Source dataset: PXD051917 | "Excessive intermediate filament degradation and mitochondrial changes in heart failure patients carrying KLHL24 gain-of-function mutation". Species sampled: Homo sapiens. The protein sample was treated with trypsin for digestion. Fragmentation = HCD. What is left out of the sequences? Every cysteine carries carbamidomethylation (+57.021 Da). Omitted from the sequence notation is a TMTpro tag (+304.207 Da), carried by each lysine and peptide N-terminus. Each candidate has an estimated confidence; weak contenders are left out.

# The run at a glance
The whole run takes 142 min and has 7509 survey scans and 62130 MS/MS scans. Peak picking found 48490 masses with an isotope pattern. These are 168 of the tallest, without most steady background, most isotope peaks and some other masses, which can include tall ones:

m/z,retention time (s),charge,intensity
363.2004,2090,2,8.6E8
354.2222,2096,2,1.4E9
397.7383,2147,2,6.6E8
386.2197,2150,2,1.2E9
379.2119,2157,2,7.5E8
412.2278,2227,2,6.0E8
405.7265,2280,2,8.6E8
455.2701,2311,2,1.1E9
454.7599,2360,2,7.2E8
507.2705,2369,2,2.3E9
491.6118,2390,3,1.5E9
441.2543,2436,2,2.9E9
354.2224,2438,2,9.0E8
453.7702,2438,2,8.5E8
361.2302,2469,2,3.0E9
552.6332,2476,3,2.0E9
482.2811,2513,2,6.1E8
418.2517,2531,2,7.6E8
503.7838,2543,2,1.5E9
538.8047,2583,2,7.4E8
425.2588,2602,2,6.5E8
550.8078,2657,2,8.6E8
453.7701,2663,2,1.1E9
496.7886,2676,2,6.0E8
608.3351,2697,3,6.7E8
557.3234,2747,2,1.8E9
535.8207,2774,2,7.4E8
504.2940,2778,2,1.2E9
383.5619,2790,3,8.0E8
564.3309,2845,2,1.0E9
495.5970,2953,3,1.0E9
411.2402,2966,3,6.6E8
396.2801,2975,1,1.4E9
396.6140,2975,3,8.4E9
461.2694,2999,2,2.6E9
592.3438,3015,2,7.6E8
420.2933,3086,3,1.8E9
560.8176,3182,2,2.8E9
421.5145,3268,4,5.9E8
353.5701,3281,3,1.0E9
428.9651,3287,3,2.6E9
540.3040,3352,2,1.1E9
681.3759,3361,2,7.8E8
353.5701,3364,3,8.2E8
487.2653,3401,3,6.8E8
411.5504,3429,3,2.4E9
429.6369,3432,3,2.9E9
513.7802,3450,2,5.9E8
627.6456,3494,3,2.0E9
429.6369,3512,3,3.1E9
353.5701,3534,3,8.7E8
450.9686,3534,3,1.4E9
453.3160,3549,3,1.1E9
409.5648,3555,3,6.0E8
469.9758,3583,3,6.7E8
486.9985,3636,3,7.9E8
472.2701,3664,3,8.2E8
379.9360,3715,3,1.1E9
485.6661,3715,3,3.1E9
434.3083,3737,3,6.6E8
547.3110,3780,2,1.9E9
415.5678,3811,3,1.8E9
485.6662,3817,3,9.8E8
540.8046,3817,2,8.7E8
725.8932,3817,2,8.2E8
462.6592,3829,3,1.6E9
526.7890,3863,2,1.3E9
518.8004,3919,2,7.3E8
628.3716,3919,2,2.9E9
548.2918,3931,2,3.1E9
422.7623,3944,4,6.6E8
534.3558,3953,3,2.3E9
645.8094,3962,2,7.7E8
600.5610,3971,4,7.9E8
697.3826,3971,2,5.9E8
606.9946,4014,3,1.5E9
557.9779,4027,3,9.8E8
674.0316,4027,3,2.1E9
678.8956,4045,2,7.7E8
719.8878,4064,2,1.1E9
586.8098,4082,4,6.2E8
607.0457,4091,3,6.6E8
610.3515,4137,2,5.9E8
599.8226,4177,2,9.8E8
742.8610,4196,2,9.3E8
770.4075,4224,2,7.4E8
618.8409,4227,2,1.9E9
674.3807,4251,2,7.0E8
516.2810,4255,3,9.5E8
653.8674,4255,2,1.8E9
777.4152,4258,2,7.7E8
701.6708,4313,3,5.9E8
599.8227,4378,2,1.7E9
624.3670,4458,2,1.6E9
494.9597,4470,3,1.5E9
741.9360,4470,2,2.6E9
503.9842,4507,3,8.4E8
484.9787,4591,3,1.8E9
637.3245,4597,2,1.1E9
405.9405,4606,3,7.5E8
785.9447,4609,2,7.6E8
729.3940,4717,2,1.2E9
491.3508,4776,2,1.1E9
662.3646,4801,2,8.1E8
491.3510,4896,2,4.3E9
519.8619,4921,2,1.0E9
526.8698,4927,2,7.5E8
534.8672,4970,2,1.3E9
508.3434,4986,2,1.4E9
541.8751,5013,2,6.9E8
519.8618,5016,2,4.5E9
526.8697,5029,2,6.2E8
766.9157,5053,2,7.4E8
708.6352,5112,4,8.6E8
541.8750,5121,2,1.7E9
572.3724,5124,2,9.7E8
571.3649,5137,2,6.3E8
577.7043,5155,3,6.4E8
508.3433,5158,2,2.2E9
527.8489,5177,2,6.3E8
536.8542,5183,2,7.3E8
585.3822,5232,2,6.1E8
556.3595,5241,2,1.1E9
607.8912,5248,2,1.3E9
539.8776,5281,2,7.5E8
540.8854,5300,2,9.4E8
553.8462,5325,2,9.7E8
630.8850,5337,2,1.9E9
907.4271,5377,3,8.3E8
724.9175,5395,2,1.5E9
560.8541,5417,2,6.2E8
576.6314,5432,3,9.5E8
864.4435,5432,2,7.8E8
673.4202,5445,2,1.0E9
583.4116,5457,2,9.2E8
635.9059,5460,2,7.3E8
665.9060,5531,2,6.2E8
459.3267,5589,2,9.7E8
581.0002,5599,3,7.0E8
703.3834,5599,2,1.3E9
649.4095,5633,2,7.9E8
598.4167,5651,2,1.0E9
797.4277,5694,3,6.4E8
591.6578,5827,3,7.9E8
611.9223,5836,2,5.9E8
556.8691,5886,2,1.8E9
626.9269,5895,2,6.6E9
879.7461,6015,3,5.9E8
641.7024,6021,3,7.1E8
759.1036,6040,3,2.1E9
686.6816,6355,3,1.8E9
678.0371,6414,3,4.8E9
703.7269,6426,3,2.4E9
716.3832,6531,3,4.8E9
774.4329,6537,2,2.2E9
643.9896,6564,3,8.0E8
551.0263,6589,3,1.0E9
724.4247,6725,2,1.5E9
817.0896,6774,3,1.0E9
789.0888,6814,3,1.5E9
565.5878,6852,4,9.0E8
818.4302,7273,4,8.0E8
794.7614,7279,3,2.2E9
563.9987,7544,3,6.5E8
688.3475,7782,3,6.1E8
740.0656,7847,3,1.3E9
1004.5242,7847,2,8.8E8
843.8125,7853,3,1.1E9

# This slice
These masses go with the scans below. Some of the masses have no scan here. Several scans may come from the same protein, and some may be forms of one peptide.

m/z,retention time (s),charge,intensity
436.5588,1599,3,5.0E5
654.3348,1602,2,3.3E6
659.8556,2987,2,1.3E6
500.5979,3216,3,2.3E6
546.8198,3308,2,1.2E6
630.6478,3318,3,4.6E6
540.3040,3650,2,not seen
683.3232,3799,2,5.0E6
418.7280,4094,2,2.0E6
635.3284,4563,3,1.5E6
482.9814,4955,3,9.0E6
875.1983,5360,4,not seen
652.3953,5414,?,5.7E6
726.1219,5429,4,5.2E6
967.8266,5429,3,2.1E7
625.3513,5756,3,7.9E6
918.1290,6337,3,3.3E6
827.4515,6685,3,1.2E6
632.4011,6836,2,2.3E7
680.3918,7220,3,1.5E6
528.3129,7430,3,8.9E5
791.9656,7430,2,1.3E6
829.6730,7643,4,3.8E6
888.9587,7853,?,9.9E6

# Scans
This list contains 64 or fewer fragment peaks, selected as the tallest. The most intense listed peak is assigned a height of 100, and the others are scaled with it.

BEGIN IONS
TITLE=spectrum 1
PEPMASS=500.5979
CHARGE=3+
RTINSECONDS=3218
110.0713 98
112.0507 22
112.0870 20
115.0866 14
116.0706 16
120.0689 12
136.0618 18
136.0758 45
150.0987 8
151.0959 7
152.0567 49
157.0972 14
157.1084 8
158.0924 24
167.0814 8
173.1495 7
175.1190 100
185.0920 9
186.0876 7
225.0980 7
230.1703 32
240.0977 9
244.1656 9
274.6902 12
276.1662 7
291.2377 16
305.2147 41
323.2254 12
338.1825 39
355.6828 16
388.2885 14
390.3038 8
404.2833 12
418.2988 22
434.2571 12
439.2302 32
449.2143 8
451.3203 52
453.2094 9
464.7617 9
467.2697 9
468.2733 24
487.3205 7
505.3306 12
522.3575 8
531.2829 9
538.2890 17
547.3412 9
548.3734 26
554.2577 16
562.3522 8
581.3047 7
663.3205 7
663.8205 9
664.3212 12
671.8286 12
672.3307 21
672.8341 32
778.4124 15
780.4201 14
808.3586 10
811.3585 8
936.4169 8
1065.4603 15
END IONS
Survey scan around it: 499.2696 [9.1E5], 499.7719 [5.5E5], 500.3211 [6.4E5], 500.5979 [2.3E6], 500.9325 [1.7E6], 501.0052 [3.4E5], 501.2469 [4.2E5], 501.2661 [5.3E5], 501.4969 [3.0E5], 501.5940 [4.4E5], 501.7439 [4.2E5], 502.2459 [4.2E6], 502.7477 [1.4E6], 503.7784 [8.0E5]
Peptide call: LEQDRDYTR (confidence 99%)
Protein: Serine/threonine-protein kinase 10 (STK10, O94804)
Peak annotations: imm(R-NH3) = 112.0870, imm(Y) = 136.0758, y1-H2O = 157.1084, y1-NH3 = 158.0924, y1 = 175.1190, y2 = 276.1662, cleaved tag = 305.2147, y5++ = 355.6828, a1 = 390.3038, b1 = 418.2988, y3 = 439.2302, b5-H2O++ = 464.7617, b6++ = 531.2829, b2 = 547.3412, y4 = 554.2577, y6-NH3 = 808.3586, y7-NH3 = 936.4169, y8-NH3 = 1065.4603

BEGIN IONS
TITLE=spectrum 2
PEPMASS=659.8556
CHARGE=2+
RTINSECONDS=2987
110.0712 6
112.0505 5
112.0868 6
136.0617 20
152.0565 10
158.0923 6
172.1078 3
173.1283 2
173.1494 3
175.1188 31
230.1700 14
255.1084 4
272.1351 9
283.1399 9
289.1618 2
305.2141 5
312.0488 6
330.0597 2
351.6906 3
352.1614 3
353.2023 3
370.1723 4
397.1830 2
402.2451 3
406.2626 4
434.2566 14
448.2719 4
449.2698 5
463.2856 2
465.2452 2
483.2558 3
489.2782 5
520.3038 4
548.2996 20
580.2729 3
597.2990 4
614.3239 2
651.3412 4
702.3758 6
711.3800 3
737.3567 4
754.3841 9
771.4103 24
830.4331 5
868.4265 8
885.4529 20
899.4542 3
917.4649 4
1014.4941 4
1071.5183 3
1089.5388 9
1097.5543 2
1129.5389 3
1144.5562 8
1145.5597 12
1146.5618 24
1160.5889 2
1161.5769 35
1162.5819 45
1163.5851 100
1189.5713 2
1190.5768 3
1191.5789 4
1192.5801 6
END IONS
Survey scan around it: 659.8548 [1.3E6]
Peptide call: ENPGQSLNR (confidence 99%)
Protein: Homeobox protein cut-like 1 (CUX1, P39880)
Peak annotations: imm(R-NH3) = 112.0868, y1-NH3 = 158.0923, y1 = 175.1188, y2-NH3 = 272.1351, PGQ internal = 283.1399, y2 = 289.1618, cleaved tag = 305.2141, PGQS internal = 370.1723, NPGQ internal = 397.1830, y3 = 402.2451, a1 = 406.2626, b1 = 434.2566, PGQSL internal = 483.2558, y4 = 489.2782, a2 = 520.3038, b2 = 548.2996, PGQSLN internal = 597.2990, precursor-NH3++ = 651.3412, b4 = 702.3758, y7-NH3 = 754.3841, y7 = 771.4103, b5 = 830.4331, y8-NH3 = 868.4265, y8 = 885.4529, b6-H2O = 899.4542, b6 = 917.4649

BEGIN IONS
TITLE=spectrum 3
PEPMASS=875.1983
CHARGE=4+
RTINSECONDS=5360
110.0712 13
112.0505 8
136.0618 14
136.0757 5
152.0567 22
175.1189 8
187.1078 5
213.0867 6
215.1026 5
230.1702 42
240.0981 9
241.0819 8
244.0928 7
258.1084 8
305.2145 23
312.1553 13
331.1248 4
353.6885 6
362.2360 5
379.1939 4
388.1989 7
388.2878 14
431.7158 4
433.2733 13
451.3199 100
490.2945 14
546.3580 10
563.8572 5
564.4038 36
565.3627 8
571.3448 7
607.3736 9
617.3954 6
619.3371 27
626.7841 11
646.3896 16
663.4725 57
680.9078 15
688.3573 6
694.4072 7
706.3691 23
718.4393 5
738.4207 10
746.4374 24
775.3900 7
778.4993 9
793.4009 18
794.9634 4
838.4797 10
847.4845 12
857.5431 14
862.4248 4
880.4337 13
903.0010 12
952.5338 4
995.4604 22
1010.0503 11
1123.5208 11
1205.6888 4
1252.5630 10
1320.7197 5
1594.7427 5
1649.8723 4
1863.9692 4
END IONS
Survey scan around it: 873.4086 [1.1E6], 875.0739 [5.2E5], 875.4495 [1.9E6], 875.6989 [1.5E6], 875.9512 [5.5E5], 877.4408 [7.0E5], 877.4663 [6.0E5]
Peptide call: GQESSSDQEQVDVESIDFSKENK (confidence 99%)
Protein: Chromosome alignment-maintaining phosphoprotein 1 (CHAMP1, Q96JM3)
Peak annotations: VD-CO internal = 187.1078, VD internal = 215.1026, QE-H2O internal = 240.0981, DQ internal = 244.0928, QE internal = 258.1084, cleaved tag = 305.2145, SDQ internal = 331.1248, b1 = 362.2360, y1 = 451.3199, b2 = 490.2945, y4++ = 563.8572, y2 = 565.3627, y5++ = 607.3736, b3 = 619.3371, y6++ = 680.9078, b4-H2O = 688.3573, y3 = 694.4072, b4 = 706.3691, y7++ = 738.4207, b5-H2O = 775.3900, b5 = 793.4009, y8++ = 794.9634, y9++ = 838.4797, b6-H2O = 862.4248, b6 = 880.4337, y10++ = 903.0010, y11++ = 952.5338, b7 = 995.4604, y12++ = 1010.0503, b8 = 1123.5208, b9 = 1252.5630

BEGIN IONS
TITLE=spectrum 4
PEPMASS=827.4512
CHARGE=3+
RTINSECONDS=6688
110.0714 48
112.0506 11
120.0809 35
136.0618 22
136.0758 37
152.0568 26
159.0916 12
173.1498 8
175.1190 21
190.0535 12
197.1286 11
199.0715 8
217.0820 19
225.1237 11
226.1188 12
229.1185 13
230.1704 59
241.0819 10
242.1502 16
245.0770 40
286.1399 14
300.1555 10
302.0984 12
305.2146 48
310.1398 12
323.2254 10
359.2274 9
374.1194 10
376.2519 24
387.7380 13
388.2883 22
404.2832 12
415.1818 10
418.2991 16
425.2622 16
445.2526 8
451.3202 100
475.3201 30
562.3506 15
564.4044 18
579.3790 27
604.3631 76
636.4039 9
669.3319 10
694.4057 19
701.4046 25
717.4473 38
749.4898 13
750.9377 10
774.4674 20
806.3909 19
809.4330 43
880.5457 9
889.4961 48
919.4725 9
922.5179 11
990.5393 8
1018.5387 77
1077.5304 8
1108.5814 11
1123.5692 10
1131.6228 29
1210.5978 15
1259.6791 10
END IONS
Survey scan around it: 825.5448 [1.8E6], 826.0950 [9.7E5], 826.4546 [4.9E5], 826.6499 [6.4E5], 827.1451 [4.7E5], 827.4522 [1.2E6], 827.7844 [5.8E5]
Peptide call: AVELGDELQIDAIDDQK (confidence 99%)
Protein: Chromosome alignment-maintaining phosphoprotein 1 (CHAMP1, Q96JM3)
Peak annotations: DE-CO internal = 217.0820, VE internal = 229.1185, LQ internal = 242.1502, DE internal = 245.0770, LGD internal = 286.1399, ELG internal = 300.1555, GDE internal = 302.0984, cleaved tag = 305.2146, b1 = 376.2519, ELGD internal = 415.1818, y1 = 451.3202, b2 = 475.3201, y2-NH3 = 562.3506, y2 = 579.3790, b3 = 604.3631, y3 = 694.4057, b4 = 717.4473, b5 = 774.4674, y4 = 809.4330, b6 = 889.4961, y5 = 922.5179, a7 = 990.5393, b7 = 1018.5387, y7 = 1108.5814, b8 = 1131.6228, b9 = 1259.6791

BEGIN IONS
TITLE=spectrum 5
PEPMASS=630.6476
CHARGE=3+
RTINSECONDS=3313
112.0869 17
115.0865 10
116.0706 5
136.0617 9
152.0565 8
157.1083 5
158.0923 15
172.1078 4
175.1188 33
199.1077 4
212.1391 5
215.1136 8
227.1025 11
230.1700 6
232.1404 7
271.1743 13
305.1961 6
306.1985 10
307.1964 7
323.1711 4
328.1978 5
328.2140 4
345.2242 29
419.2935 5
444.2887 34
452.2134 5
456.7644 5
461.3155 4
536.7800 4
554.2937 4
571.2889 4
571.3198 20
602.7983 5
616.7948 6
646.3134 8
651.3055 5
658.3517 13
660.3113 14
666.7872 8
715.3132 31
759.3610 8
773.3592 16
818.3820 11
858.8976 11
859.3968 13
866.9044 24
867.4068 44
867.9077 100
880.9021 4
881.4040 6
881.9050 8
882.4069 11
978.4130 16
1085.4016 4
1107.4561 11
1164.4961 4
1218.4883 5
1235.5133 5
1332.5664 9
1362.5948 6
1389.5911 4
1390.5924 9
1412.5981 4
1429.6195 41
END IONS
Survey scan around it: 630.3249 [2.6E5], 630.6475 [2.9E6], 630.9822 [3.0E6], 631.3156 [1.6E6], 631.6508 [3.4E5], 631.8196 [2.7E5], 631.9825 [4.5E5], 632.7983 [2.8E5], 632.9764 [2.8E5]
Peptide call: RPPQECCSPELGR (confidence 99%)
Protein: EMILIN-1 (EMILIN1, Q9Y6C2)
Peak annotations: imm(R-NH3) = 112.0869, y1-H2O = 157.1083, y1-NH3 = 158.0923, y1 = 175.1188, PE-CO internal = 199.1077, y2-NH3 = 215.1136, PE internal = 227.1025, y2 = 232.1404, b2-NH3++ = 271.1743, PPQ internal = 323.1711, y3-NH3 = 328.1978, b3++ = 328.2140, y3 = 345.2242, PPQE internal = 452.2134, b5++ = 456.7644, b1 = 461.3155, b6++ = 536.7800, y5-NH3 = 554.2937, y5 = 571.3198, b7++ = 616.7948, b8-H2O++ = 651.3055, y6 = 658.3517, b8++ = 660.3113, y11++ = 666.7872, y12++ = 715.3132, b10++ = 773.3592, y7 = 818.3820, y8 = 978.4130, y9 = 1107.4561, y10-NH3 = 1218.4883, y10 = 1235.5133, y11 = 1332.5664, y12-NH3 = 1412.5981, y12 = 1429.6195

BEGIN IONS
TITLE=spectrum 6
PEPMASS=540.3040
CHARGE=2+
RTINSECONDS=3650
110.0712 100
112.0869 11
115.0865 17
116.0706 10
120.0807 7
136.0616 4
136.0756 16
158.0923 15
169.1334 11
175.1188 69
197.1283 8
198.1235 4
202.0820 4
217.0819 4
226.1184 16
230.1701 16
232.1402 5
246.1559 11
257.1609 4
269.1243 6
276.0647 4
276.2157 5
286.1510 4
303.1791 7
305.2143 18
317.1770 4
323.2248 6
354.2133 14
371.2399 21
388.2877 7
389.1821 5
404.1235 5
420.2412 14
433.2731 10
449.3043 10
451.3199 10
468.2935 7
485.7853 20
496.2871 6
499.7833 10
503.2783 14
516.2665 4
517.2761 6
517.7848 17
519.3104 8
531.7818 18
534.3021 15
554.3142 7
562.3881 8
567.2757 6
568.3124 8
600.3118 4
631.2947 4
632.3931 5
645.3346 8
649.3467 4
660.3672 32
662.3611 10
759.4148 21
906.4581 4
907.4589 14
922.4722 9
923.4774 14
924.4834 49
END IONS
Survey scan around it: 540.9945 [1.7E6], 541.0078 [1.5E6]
Peptide call: DVLGSER (confidence 90%)
Protein: Histone-lysine N-methyltransferase 2D (KMT2D, O14686)
Peak annotations: imm(R-NH3) = 112.0869, y1-NH3 = 158.0923, y1 = 175.1188, y2-H2O = 286.1510, cleaved tag = 305.2143, b1 = 420.2412, b2 = 519.3104, b3 = 632.3931, y6 = 660.3672

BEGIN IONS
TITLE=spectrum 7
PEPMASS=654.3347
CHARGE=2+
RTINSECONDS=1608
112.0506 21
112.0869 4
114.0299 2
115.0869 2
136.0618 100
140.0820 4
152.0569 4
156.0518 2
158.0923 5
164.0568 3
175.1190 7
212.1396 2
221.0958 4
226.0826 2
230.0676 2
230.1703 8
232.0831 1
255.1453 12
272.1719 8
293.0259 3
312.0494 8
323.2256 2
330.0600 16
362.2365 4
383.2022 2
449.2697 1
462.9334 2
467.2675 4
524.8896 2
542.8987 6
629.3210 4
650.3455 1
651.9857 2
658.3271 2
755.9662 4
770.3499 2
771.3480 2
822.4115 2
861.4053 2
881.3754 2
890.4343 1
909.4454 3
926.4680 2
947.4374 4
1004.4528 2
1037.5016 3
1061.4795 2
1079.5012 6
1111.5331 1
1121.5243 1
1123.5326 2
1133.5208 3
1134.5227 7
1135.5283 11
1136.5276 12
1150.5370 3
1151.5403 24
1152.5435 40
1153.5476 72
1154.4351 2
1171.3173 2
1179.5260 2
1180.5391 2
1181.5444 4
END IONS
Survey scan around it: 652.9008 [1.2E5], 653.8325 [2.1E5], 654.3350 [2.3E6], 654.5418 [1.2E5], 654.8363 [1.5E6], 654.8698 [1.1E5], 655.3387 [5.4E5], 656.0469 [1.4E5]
Peptide call: GSGGSGGGSQPR (confidence 90%)
Protein: Homeobox protein cut-like 1 (CUX1, P39880)
Peak annotations: imm(R-NH3) = 112.0869, y1-NH3 = 158.0923, y1 = 175.1190, y2-NH3 = 255.1453, y2 = 272.1719, b1 = 362.2365, y3-NH3 = 383.2022, b2 = 449.2697, b5 = 650.3455, y7 = 658.3271, b9-H2O = 890.4343

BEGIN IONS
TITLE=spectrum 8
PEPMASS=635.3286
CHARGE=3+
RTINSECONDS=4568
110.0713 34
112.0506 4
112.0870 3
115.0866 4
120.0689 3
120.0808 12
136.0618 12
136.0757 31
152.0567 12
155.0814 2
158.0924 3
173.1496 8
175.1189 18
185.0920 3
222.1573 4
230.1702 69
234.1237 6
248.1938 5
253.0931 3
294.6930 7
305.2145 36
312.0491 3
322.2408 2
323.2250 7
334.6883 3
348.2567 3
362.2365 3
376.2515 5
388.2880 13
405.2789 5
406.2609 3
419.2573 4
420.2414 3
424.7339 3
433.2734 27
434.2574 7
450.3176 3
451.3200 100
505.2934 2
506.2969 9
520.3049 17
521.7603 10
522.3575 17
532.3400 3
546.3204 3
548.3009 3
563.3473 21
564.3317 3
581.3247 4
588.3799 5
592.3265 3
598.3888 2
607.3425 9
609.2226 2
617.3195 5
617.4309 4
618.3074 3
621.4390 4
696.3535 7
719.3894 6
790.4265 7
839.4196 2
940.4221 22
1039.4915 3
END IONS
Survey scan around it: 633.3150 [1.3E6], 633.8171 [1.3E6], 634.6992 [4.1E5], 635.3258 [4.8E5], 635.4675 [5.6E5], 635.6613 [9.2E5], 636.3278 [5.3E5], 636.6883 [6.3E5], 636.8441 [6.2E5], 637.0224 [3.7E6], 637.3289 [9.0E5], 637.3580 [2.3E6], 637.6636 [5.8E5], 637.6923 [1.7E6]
Peptide call: EFDEDVYNHK (confidence 99%)
Protein: Elongator complex protein 4 (ELP4, Q96EB1)
Peak annotations: imm(H) = 110.0713, imm(F) = 120.0808, imm(Y) = 136.0757, y2++ = 294.6930, cleaved tag = 305.2145, a1 = 406.2609, y4-NH3++ = 424.7339, b1 = 434.2574, y1 = 451.3200, b2 = 581.3247, y2 = 588.3799, b3 = 696.3535, b5 = 940.4221, b6 = 1039.4915

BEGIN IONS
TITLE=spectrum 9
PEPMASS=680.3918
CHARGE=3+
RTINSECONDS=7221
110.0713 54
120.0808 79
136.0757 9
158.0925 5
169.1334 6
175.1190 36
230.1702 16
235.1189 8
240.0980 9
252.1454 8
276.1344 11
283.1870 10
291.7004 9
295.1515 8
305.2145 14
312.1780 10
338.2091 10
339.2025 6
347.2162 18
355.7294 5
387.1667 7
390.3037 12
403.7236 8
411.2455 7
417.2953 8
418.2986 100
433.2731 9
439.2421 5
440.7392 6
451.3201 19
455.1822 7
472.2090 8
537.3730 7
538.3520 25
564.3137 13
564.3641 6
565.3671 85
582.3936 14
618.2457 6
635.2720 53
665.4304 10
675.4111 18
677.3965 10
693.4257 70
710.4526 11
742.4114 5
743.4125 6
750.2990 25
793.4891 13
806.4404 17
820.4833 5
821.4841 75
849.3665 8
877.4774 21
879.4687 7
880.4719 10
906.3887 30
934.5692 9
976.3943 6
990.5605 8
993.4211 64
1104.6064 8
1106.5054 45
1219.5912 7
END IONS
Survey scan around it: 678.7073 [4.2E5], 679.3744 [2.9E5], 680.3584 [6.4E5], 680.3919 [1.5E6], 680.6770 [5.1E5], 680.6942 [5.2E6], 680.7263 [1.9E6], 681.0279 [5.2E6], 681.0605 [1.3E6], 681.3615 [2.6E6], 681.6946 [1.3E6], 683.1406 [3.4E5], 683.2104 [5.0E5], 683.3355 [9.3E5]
Peptide call: QMLEALNFLHSK (confidence 99%)
Protein: Serine/threonine-protein kinase 10 (STK10, O94804)
Peak annotations: imm(H) = 110.0713, imm(F) = 120.0808, cleaved tag = 305.2145, y3++ = 338.2091, b1 = 433.2731, y1 = 451.3201, y2 = 538.3520, b2 = 564.3137, y3 = 675.4111, b3 = 677.3965, b10-H2O++ = 742.4114, b4 = 806.4404, b5 = 877.4774, b6 = 990.5605, b7 = 1104.6064
Another precursor seems to contribute: LFQQILSGVDYCHR [z=3] - y1 = 175.1190, y2 = 312.1780, y3 = 472.2090, b2 = 565.3671, y4 = 635.2720, b3 = 693.4257, y5 = 750.2990, b4 = 821.4841, y6 = 849.3665, y7 = 906.3887, b5 = 934.5692, y8 = 993.4211, y9 = 1106.5054, y10 = 1219.5912

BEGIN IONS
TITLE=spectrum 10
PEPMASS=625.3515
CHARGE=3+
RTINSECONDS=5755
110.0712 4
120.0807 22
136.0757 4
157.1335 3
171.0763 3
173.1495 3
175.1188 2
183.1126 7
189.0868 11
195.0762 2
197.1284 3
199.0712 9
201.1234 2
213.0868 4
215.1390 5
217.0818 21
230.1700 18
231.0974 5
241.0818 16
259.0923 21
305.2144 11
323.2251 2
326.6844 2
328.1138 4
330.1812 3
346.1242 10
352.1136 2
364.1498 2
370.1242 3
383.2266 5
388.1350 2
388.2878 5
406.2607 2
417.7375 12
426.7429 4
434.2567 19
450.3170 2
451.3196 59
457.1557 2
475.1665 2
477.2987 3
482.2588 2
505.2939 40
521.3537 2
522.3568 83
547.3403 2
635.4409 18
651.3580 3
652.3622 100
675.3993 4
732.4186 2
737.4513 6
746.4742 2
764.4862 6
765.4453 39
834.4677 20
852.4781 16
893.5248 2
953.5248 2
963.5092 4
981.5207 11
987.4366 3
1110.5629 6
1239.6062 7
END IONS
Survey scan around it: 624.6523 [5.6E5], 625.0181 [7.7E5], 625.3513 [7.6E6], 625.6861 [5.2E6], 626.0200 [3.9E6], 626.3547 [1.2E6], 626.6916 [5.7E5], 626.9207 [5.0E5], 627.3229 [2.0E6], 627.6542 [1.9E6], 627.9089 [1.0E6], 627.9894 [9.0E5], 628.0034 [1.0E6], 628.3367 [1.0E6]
Peptide call: EAFISEEEIAK (confidence 99%)
Protein: Chromosome alignment-maintaining phosphoprotein 1 (CHAMP1, Q96JM3)
Peak annotations: imm(F) = 120.0807, IS-H2O internal = 183.1126, SE-CO internal = 189.0868, SE-H2O internal = 199.0712, IS internal = 201.1234, SE internal = 217.0818, EE-CO internal = 231.0974, EE-H2O internal = 241.0818, EE internal = 259.0923, cleaved tag = 305.2144, SEE-H2O internal = 328.1138, SEE internal = 346.1242, EEE-H2O internal = 370.1242, EEE internal = 388.1350, a1 = 406.2607, b1 = 434.2567, y1 = 451.3196, SEEE internal = 475.1665, a2 = 477.2987, b2 = 505.2939, y2 = 522.3568, y3 = 635.4409, b3 = 652.3622, a4 = 737.4513, y4-H2O = 746.4742, y4 = 764.4862, b4 = 765.4453, b5-H2O = 834.4677, b5 = 852.4781, y5 = 893.5248, a6 = 953.5248, b6-H2O = 963.5092, b6 = 981.5207, b7 = 1110.5629, b8 = 1239.6062

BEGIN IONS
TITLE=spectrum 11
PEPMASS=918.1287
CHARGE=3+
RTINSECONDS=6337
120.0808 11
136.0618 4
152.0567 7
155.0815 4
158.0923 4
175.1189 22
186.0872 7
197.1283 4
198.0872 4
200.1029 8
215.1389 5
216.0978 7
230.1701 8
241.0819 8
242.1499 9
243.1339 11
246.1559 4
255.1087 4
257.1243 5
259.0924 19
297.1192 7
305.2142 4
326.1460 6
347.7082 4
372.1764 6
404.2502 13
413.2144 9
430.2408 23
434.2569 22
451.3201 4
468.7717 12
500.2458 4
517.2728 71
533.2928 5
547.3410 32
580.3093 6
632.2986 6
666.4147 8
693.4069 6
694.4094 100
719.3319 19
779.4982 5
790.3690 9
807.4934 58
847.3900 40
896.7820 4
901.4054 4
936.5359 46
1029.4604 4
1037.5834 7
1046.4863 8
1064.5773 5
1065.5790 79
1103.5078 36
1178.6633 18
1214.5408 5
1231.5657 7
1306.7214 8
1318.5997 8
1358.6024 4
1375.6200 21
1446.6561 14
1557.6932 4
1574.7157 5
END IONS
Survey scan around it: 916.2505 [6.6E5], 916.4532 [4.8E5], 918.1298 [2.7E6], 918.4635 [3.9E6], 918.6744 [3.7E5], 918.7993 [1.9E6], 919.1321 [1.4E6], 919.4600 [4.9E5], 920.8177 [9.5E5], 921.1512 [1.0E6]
Peptide call: ELFIEEIQAGSQGQAGASDSPSAR (confidence 99%)
Protein: Homeobox protein cut-like 1 (CUX1, P39880)
Peak annotations: imm(F) = 120.0808, y1-NH3 = 158.0923, y1 = 175.1189, QG internal = 186.0872, SQ-H2O internal = 198.0872, QA internal = 200.1029, IE-CO internal = 215.1389, SQ internal = 216.0978, EE-H2O internal = 241.0819, IQ internal = 242.1499, IE internal = 243.1339, y2 = 246.1559, QAG internal = 257.1243, EE internal = 259.0924, cleaved tag = 305.2142, IEE internal = 372.1764, y4-NH3 = 413.2144, y4 = 430.2408, b1 = 434.2569, y5-NH3 = 500.2458, y5 = 517.2728, b2 = 547.3410, y6 = 632.2986, a3 = 666.4147, b3 = 694.4094, y7 = 719.3319, a4 = 779.4982, y8 = 790.3690, b4 = 807.4934, y9 = 847.3900, y10-NH3 = 901.4054, b5 = 936.5359, y11-NH3 = 1029.4604, a6 = 1037.5834, y11 = 1046.4863, b6 = 1065.5790, y12 = 1103.5078, b7 = 1178.6633, y13-NH3 = 1214.5408, y13 = 1231.5657, b8 = 1306.7214, y14 = 1318.5997, y15-NH3 = 1358.6024, y15 = 1375.6200, y16 = 1446.6561, y17-NH3 = 1557.6932, y17 = 1574.7157

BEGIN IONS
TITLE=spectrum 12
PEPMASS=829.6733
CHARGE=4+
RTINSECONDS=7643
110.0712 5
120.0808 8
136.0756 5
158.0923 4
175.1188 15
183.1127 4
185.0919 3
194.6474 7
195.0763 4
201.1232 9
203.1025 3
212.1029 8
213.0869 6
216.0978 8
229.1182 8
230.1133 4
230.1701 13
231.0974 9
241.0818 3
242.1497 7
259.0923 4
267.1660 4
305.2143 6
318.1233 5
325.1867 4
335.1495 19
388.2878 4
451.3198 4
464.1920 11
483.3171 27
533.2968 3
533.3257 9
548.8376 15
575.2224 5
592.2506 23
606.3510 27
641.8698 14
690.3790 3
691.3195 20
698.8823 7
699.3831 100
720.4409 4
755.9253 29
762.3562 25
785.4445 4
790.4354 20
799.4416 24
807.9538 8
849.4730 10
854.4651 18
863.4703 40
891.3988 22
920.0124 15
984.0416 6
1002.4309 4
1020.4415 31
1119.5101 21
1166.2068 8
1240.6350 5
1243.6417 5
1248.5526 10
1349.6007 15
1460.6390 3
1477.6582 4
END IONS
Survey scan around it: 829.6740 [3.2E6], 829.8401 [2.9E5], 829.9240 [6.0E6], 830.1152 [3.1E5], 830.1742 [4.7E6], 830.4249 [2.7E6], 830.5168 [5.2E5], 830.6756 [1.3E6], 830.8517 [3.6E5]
Peptide call: no peptide assigned

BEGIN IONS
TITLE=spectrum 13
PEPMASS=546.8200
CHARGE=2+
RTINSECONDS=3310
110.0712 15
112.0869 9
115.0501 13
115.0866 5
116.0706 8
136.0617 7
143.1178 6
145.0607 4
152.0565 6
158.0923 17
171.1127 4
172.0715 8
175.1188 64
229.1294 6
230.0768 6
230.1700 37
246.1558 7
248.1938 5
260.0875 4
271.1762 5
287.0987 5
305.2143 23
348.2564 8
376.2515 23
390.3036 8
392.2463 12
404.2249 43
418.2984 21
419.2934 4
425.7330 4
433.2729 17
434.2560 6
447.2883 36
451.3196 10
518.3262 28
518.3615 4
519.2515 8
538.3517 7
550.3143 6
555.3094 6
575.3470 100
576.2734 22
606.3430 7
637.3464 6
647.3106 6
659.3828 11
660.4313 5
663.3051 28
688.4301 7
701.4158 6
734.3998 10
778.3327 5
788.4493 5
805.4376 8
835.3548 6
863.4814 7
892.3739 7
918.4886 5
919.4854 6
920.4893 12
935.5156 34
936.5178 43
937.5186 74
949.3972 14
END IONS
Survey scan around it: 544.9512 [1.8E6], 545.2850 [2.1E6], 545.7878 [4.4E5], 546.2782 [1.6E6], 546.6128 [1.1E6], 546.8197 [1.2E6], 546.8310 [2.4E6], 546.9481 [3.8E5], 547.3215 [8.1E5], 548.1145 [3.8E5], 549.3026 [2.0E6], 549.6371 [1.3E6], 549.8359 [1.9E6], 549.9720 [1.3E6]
Peptide call: ETAAGALR (confidence 80%) / LNDSALR (confidence 5%)
Protein: HEAT repeat-containing protein 3 (HEATR3, Q7Z4Q2), if the peptide is right
Peak annotations, taking the likeliest candidate: imm(R-NH3) = 112.0869, y1-NH3 = 158.0923, y1 = 175.1188, y2-NH3 = 271.1762, cleaved tag = 305.2143, b1 = 434.2560, b3 = 606.3430, y7 = 659.3828, b5 = 734.3998, b6 = 805.4376

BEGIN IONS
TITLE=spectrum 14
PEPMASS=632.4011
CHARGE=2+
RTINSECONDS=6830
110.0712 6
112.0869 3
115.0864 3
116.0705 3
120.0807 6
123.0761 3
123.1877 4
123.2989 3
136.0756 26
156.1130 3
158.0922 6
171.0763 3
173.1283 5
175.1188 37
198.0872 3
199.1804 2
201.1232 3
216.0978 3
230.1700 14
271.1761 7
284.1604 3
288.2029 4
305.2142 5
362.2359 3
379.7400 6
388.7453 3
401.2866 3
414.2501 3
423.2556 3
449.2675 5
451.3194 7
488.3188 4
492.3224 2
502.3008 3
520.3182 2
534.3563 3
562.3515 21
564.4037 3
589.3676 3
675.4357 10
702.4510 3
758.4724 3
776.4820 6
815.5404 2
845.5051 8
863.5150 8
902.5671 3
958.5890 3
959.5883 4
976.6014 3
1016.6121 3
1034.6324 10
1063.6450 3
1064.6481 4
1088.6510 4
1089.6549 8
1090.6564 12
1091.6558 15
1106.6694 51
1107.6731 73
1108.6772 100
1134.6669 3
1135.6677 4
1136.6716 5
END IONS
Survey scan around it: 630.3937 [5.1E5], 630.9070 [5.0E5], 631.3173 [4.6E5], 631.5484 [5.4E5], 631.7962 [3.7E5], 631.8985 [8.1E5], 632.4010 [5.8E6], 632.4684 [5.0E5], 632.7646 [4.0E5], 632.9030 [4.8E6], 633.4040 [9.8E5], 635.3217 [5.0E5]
Peptide call: GSLITSLLR (confidence 99%)
Protein: Quinone oxidoreductase PIG3 (TP53I3, Q53FA7)
Peak annotations: imm(R-NH3) = 112.0869, y1-NH3 = 158.0922, y1 = 175.1188, y2-NH3 = 271.1761, y2 = 288.2029, cleaved tag = 305.2142, b1 = 362.2359, y3 = 401.2866, b2 = 449.2675, y4 = 488.3188, a3 = 534.3563, b3 = 562.3515, y5 = 589.3676, b4 = 675.4357, y6 = 702.4510, b5-H2O = 758.4724, b5 = 776.4820, y7 = 815.5404, b6-H2O = 845.5051, b6 = 863.5150, y8 = 902.5671, b7-H2O = 958.5890, b7-H2O M+1 = 959.5883, b7 = 976.6014

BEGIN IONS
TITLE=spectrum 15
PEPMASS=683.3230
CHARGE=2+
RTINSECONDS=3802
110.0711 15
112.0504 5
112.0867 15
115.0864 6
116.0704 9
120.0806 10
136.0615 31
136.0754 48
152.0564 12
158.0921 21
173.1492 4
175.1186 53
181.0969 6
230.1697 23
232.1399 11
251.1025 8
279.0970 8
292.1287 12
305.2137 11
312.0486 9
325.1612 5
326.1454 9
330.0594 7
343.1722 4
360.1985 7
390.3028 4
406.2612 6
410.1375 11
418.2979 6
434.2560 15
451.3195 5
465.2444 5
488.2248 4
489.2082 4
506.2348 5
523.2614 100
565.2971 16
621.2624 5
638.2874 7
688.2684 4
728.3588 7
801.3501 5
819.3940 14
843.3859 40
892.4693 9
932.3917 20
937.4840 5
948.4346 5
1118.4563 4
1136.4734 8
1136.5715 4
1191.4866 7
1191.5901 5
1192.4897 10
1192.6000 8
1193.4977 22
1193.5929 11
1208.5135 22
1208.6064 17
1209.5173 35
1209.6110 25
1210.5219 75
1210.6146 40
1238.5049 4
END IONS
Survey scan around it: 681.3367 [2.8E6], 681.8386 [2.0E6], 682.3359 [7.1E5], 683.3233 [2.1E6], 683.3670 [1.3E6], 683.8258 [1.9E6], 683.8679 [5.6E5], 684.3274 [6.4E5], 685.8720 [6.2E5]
Peptide call: EMYDYQGR (confidence 99%)
Protein: Pre-mRNA-processing factor 17 (CDC40, O60508)
Peak annotations: imm(R-NH3) = 112.0867, imm(Y) = 136.0754, y1-NH3 = 158.0921, y1 = 175.1186, y2 = 232.1399, cleaved tag = 305.2137, y3-NH3 = 343.1722, y3 = 360.1985, a1 = 406.2612, MYD internal = 410.1375, b1 = 434.2560, y4-NH3 = 506.2348, y4 = 523.2614, b2 = 565.2971, y5-NH3 = 621.2624, y5 = 638.2874, b3 = 728.3588, y6 = 801.3501, b4 = 843.3859, y7 = 932.3917

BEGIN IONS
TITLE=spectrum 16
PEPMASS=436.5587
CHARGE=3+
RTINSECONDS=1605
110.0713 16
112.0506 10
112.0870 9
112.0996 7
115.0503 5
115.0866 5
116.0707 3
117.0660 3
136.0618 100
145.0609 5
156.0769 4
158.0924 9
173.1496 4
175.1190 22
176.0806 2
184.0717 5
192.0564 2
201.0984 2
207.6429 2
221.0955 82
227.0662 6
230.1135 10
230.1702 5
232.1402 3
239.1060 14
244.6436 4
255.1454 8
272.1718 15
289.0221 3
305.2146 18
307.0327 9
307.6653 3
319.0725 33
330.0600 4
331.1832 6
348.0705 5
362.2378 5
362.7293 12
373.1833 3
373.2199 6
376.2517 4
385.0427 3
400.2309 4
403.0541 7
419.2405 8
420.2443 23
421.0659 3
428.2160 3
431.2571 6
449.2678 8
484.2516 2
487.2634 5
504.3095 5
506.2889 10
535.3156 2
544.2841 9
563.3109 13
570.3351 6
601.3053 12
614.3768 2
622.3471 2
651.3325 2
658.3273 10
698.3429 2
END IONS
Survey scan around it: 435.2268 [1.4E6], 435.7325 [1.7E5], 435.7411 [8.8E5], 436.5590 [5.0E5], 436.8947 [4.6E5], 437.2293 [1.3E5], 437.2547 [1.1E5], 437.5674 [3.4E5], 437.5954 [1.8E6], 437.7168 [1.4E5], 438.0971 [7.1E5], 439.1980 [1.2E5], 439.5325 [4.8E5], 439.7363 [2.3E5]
Same neutral mass as scan 7, in a different charge state and at about the same time. The peaks in common include scan 7's b1, b2, y1, y2 and y7.
Peptide call: GSGGSGGGSQPR (confidence 99%)
Protein: Homeobox protein cut-like 1 (CUX1, P39880)
Peak annotations: imm(R-NH3) = 112.0870, y1-NH3 = 158.0924, y1 = 175.1190, y2-NH3 = 255.1454, y2 = 272.1718, cleaved tag = 305.2146, b1 = 362.2378, y8++ = 373.1833, y3 = 400.2309, b2-H2O = 431.2571, b2 = 449.2678, y4 = 487.2634, b3 = 506.2889, a4 = 535.3156, y5 = 544.2841, b4 = 563.3109, y6 = 601.3053, y7 = 658.3273

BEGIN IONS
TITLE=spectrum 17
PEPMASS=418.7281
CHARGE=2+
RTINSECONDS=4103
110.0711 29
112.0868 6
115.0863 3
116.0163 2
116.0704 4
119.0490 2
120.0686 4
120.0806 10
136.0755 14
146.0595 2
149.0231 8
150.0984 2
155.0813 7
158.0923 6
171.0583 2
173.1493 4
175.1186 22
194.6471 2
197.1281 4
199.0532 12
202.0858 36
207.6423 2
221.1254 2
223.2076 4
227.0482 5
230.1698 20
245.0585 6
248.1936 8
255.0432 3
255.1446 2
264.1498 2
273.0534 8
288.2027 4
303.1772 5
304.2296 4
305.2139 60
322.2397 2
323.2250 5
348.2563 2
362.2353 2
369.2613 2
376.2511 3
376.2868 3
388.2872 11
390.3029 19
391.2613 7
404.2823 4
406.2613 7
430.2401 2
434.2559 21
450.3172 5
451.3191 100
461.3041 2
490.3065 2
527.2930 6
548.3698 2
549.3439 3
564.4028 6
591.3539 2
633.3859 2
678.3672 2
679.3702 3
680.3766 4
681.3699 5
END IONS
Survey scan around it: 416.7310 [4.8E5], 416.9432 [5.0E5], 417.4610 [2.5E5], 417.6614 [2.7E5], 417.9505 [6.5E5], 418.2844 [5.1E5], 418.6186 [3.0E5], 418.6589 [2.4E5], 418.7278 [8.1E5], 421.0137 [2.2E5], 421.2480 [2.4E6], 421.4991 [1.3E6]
Peptide call: no reliable match

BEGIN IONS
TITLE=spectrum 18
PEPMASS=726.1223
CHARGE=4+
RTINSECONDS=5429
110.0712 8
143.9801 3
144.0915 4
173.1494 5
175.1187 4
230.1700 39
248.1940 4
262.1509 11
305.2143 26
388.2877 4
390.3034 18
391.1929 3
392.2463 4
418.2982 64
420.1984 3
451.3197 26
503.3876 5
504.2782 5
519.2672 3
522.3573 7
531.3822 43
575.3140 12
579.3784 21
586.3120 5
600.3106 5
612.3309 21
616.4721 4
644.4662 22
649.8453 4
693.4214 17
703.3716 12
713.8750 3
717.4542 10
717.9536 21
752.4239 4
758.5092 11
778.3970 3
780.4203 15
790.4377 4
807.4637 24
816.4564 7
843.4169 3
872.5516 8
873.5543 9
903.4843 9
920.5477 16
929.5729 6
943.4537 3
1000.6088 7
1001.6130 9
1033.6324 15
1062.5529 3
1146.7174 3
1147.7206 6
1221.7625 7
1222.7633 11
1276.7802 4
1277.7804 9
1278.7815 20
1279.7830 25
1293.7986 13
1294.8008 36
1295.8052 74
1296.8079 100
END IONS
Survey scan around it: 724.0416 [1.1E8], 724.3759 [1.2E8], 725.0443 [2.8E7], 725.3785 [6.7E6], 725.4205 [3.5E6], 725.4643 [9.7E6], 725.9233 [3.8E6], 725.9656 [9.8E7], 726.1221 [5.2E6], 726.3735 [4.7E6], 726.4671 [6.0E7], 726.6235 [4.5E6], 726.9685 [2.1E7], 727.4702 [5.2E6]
Peptide call: SYGPAPGAGHVQEESNLSLQALESR (confidence 90%)
Protein: Aminoacyl tRNA synthase complex-interacting multifunctional protein 2 (AIMP2, Q13155)
Peak annotations: imm(H) = 110.0712, y1 = 175.1187, y2 = 262.1509, cleaved tag = 305.2143, y3 = 391.1929, b1 = 392.2463, y4 = 504.2782, y5 = 575.3140, b10++ = 600.3106, b3 = 612.3309, b11++ = 649.8453, y6 = 703.3716, b12++ = 713.8750, a5 = 752.4239, b13++ = 778.3970, b5 = 780.4203, y7 = 816.4564, y15-NH3++ = 843.4169, y8 = 903.4843, b16++ = 943.4537, b9 = 1062.5529
Another precursor seems to contribute: LLLNNGAK [z=2] - y1 = 451.3197, y2 = 522.3573, b2 = 531.3822, y3 = 579.3784, b3 = 644.4662, y4 = 693.4214, b4 = 758.5092, y5 = 807.4637, b5 = 872.5516, y6 = 920.5477, b6 = 929.5729, b7 = 1000.6088, y7 = 1033.6324

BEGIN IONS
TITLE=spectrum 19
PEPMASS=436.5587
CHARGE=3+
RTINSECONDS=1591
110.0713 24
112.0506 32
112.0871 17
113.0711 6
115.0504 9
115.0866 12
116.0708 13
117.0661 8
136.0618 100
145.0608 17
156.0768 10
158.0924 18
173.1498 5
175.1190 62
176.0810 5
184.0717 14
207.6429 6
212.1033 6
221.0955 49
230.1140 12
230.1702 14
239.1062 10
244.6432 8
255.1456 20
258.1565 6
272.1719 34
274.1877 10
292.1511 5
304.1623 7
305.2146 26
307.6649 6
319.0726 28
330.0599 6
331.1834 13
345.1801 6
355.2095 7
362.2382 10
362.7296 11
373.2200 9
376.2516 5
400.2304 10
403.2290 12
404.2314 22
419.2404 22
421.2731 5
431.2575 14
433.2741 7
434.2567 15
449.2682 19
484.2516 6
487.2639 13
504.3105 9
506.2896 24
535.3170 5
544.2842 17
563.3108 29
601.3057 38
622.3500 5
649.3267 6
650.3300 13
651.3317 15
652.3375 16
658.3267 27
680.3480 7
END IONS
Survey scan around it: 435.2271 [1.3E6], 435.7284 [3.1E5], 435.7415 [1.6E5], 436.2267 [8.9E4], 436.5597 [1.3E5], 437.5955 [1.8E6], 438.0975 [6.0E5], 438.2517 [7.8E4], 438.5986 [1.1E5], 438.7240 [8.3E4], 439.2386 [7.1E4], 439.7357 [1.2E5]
Same precursor as scan 16 and at about the same time. The peaks in common include scan 16's b4, y1, y2, y3, y4, y5, y6 and y7.
Peptide call: GSGGSGGGSQPR (confidence 99%)
Protein: Homeobox protein cut-like 1 (CUX1, P39880)
Peak annotations: imm(R-NH3) = 112.0871, y1-NH3 = 158.0924, y1 = 175.1190, y2-NH3 = 255.1456, y2 = 272.1719, y6-H2O++ = 292.1511, cleaved tag = 305.2146, b1 = 362.2382, y3 = 400.2304, a2 = 421.2731, b2-H2O = 431.2575, b2 = 449.2682, y4 = 487.2639, b3 = 506.2896, a4 = 535.3170, y5 = 544.2842, b4 = 563.3108, y6 = 601.3057, y7 = 658.3267

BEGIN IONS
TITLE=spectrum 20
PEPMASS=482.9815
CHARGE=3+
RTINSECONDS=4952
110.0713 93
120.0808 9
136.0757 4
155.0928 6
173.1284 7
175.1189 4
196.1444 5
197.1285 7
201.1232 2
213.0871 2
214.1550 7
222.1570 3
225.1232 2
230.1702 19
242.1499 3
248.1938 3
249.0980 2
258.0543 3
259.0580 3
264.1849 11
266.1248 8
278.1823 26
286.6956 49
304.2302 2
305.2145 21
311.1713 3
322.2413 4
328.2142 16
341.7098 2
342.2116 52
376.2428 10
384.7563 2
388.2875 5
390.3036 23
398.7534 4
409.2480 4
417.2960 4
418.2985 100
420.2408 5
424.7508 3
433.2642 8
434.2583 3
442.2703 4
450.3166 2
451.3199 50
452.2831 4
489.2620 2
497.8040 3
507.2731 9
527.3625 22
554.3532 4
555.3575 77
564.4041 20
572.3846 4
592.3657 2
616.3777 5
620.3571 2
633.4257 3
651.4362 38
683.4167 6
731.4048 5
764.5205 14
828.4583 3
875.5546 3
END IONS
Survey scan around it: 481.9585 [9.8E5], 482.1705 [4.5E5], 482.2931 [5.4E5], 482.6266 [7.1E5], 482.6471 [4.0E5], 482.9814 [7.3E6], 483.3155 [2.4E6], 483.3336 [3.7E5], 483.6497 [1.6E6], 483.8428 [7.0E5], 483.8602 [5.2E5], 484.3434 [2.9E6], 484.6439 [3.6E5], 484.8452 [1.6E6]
Peptide call: LHQLSLK (confidence 80%) / IHQLSIK (confidence 15%)
Protein: EMILIN-1 (EMILIN1, Q9Y6C2) (or a close relative)
Peak annotations, taking the likeliest candidate: imm(H) = 110.0713, LS-CO internal = 173.1284, LS internal = 201.1232, QL-CO internal = 214.1550, QL internal = 242.1499, HQ internal = 266.1248, b2++ = 278.1823, cleaved tag = 305.2145, b3++ = 342.2116, a1 = 390.3036, b4++ = 398.7534, b1 = 418.2985, b5-H2O++ = 433.2642, b5++ = 442.2703, y1 = 451.3199, a2 = 527.3625, b2 = 555.3575, y2 = 564.4041, y3-H2O = 633.4257, y3 = 651.4362, b3 = 683.4167, y4 = 764.5205, y5-NH3 = 875.5546

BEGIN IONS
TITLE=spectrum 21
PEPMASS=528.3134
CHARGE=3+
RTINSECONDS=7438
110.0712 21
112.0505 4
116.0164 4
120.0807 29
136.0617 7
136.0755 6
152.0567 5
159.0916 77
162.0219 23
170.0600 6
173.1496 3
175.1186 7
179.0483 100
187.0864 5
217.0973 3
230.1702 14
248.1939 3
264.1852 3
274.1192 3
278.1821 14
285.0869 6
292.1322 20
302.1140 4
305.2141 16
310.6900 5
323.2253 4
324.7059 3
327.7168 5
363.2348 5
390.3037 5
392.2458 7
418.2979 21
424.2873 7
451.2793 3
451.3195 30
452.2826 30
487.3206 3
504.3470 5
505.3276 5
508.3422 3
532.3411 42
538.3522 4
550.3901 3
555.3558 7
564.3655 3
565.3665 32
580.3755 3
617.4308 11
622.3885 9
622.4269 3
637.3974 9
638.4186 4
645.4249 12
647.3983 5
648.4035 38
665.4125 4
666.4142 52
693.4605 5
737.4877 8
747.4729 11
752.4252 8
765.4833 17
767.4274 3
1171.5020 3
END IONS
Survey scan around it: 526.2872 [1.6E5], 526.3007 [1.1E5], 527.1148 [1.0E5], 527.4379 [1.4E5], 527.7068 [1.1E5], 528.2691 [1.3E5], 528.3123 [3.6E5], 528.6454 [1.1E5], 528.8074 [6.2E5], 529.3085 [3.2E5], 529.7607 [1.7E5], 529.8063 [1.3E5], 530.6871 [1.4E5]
Peptide call: LNIWDWK (confidence 98%)
Protein: Pre-mRNA-processing factor 17 (CDC40, O60508)
Peak annotations: imm(W) = 159.0916, cleaved tag = 305.2141, y2-NH3++ = 310.6900, a1 = 390.3037, b1 = 418.2979, y1 = 451.3195, a2 = 504.3470, b2 = 532.3411, a3 = 617.4308, y2 = 637.3974, b3 = 645.4249, y3 = 752.4252

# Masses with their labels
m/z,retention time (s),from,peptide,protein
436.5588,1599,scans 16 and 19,GSGGSGGGSQPR,CUX1
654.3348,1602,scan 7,GSGGSGGGSQPR,CUX1
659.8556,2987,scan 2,ENPGQSLNR,CUX1
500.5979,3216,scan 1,LEQDRDYTR,STK10
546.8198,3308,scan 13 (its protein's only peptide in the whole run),ETAAGALR (uncertain),"HEATR3, if the peptide is right (rests on one peptide)"
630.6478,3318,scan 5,RPPQECCSPELGR,EMILIN1
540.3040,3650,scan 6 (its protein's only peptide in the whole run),DVLGSER,KMT2D (rests on one peptide)
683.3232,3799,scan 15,EMYDYQGR,CDC40
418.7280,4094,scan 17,unlabelled,-
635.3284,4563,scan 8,EFDEDVYNHK,ELP4
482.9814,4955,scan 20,LHQLSLK (I or L uncertain),EMILIN1 (or a close relative)
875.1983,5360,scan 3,GQESSSDQEQVDVESIDFSKENK,CHAMP1
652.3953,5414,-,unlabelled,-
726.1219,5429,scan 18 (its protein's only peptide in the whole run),SYGPAPGAGHVQEESNLSLQALESR,AIMP2 (rests on one peptide)
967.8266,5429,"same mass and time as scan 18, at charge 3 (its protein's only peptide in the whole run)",SYGPAPGAGHVQEESNLSLQALESR,AIMP2 (rests on one peptide)
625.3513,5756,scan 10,EAFISEEEIAK,CHAMP1
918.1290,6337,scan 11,ELFIEEIQAGSQGQAGASDSPSAR,CUX1
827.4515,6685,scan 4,AVELGDELQIDAIDDQK,CHAMP1
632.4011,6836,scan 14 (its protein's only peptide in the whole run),GSLITSLLR,TP53I3 (rests on one peptide)
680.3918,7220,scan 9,QMLEALNFLHSK,STK10
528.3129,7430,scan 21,LNIWDWK,CDC40
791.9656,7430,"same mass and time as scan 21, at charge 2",LNIWDWK,CDC40
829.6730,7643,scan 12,unlabelled,-
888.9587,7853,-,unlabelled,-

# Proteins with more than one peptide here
- Scans 1 and 9: 2 peptides of Serine/threonine-protein kinase 10 (STK10, O94804). These scans cover residues 140-151 and 644-652 of its 968 residues.
- Scans 2, 7, 11, 16 and 19: 3 peptides of Homeobox protein cut-like 1 (CUX1, P39880). These scans cover residues 632-640, 853-864 and 1302-1325 of its 1505 residues.
- Scans 3, 4 and 10: 3 peptides of Chromosome alignment-maintaining phosphoprotein 1 (CHAMP1, Q96JM3). These scans cover residues 575-591, 648-670 and 690-700 of its 812 residues.
- Scans 5 and 20: 2 peptides of EMILIN-1 (EMILIN1, Q9Y6C2). These scans cover residues 348-360 and 804-810 of its 1016 residues. 1 of the peptides could also come from a close relative.
- Scans 15 and 21: 2 peptides of Pre-mRNA-processing factor 17 (CDC40, O60508). These scans cover residues 245-252 and 532-538 of its 579 residues.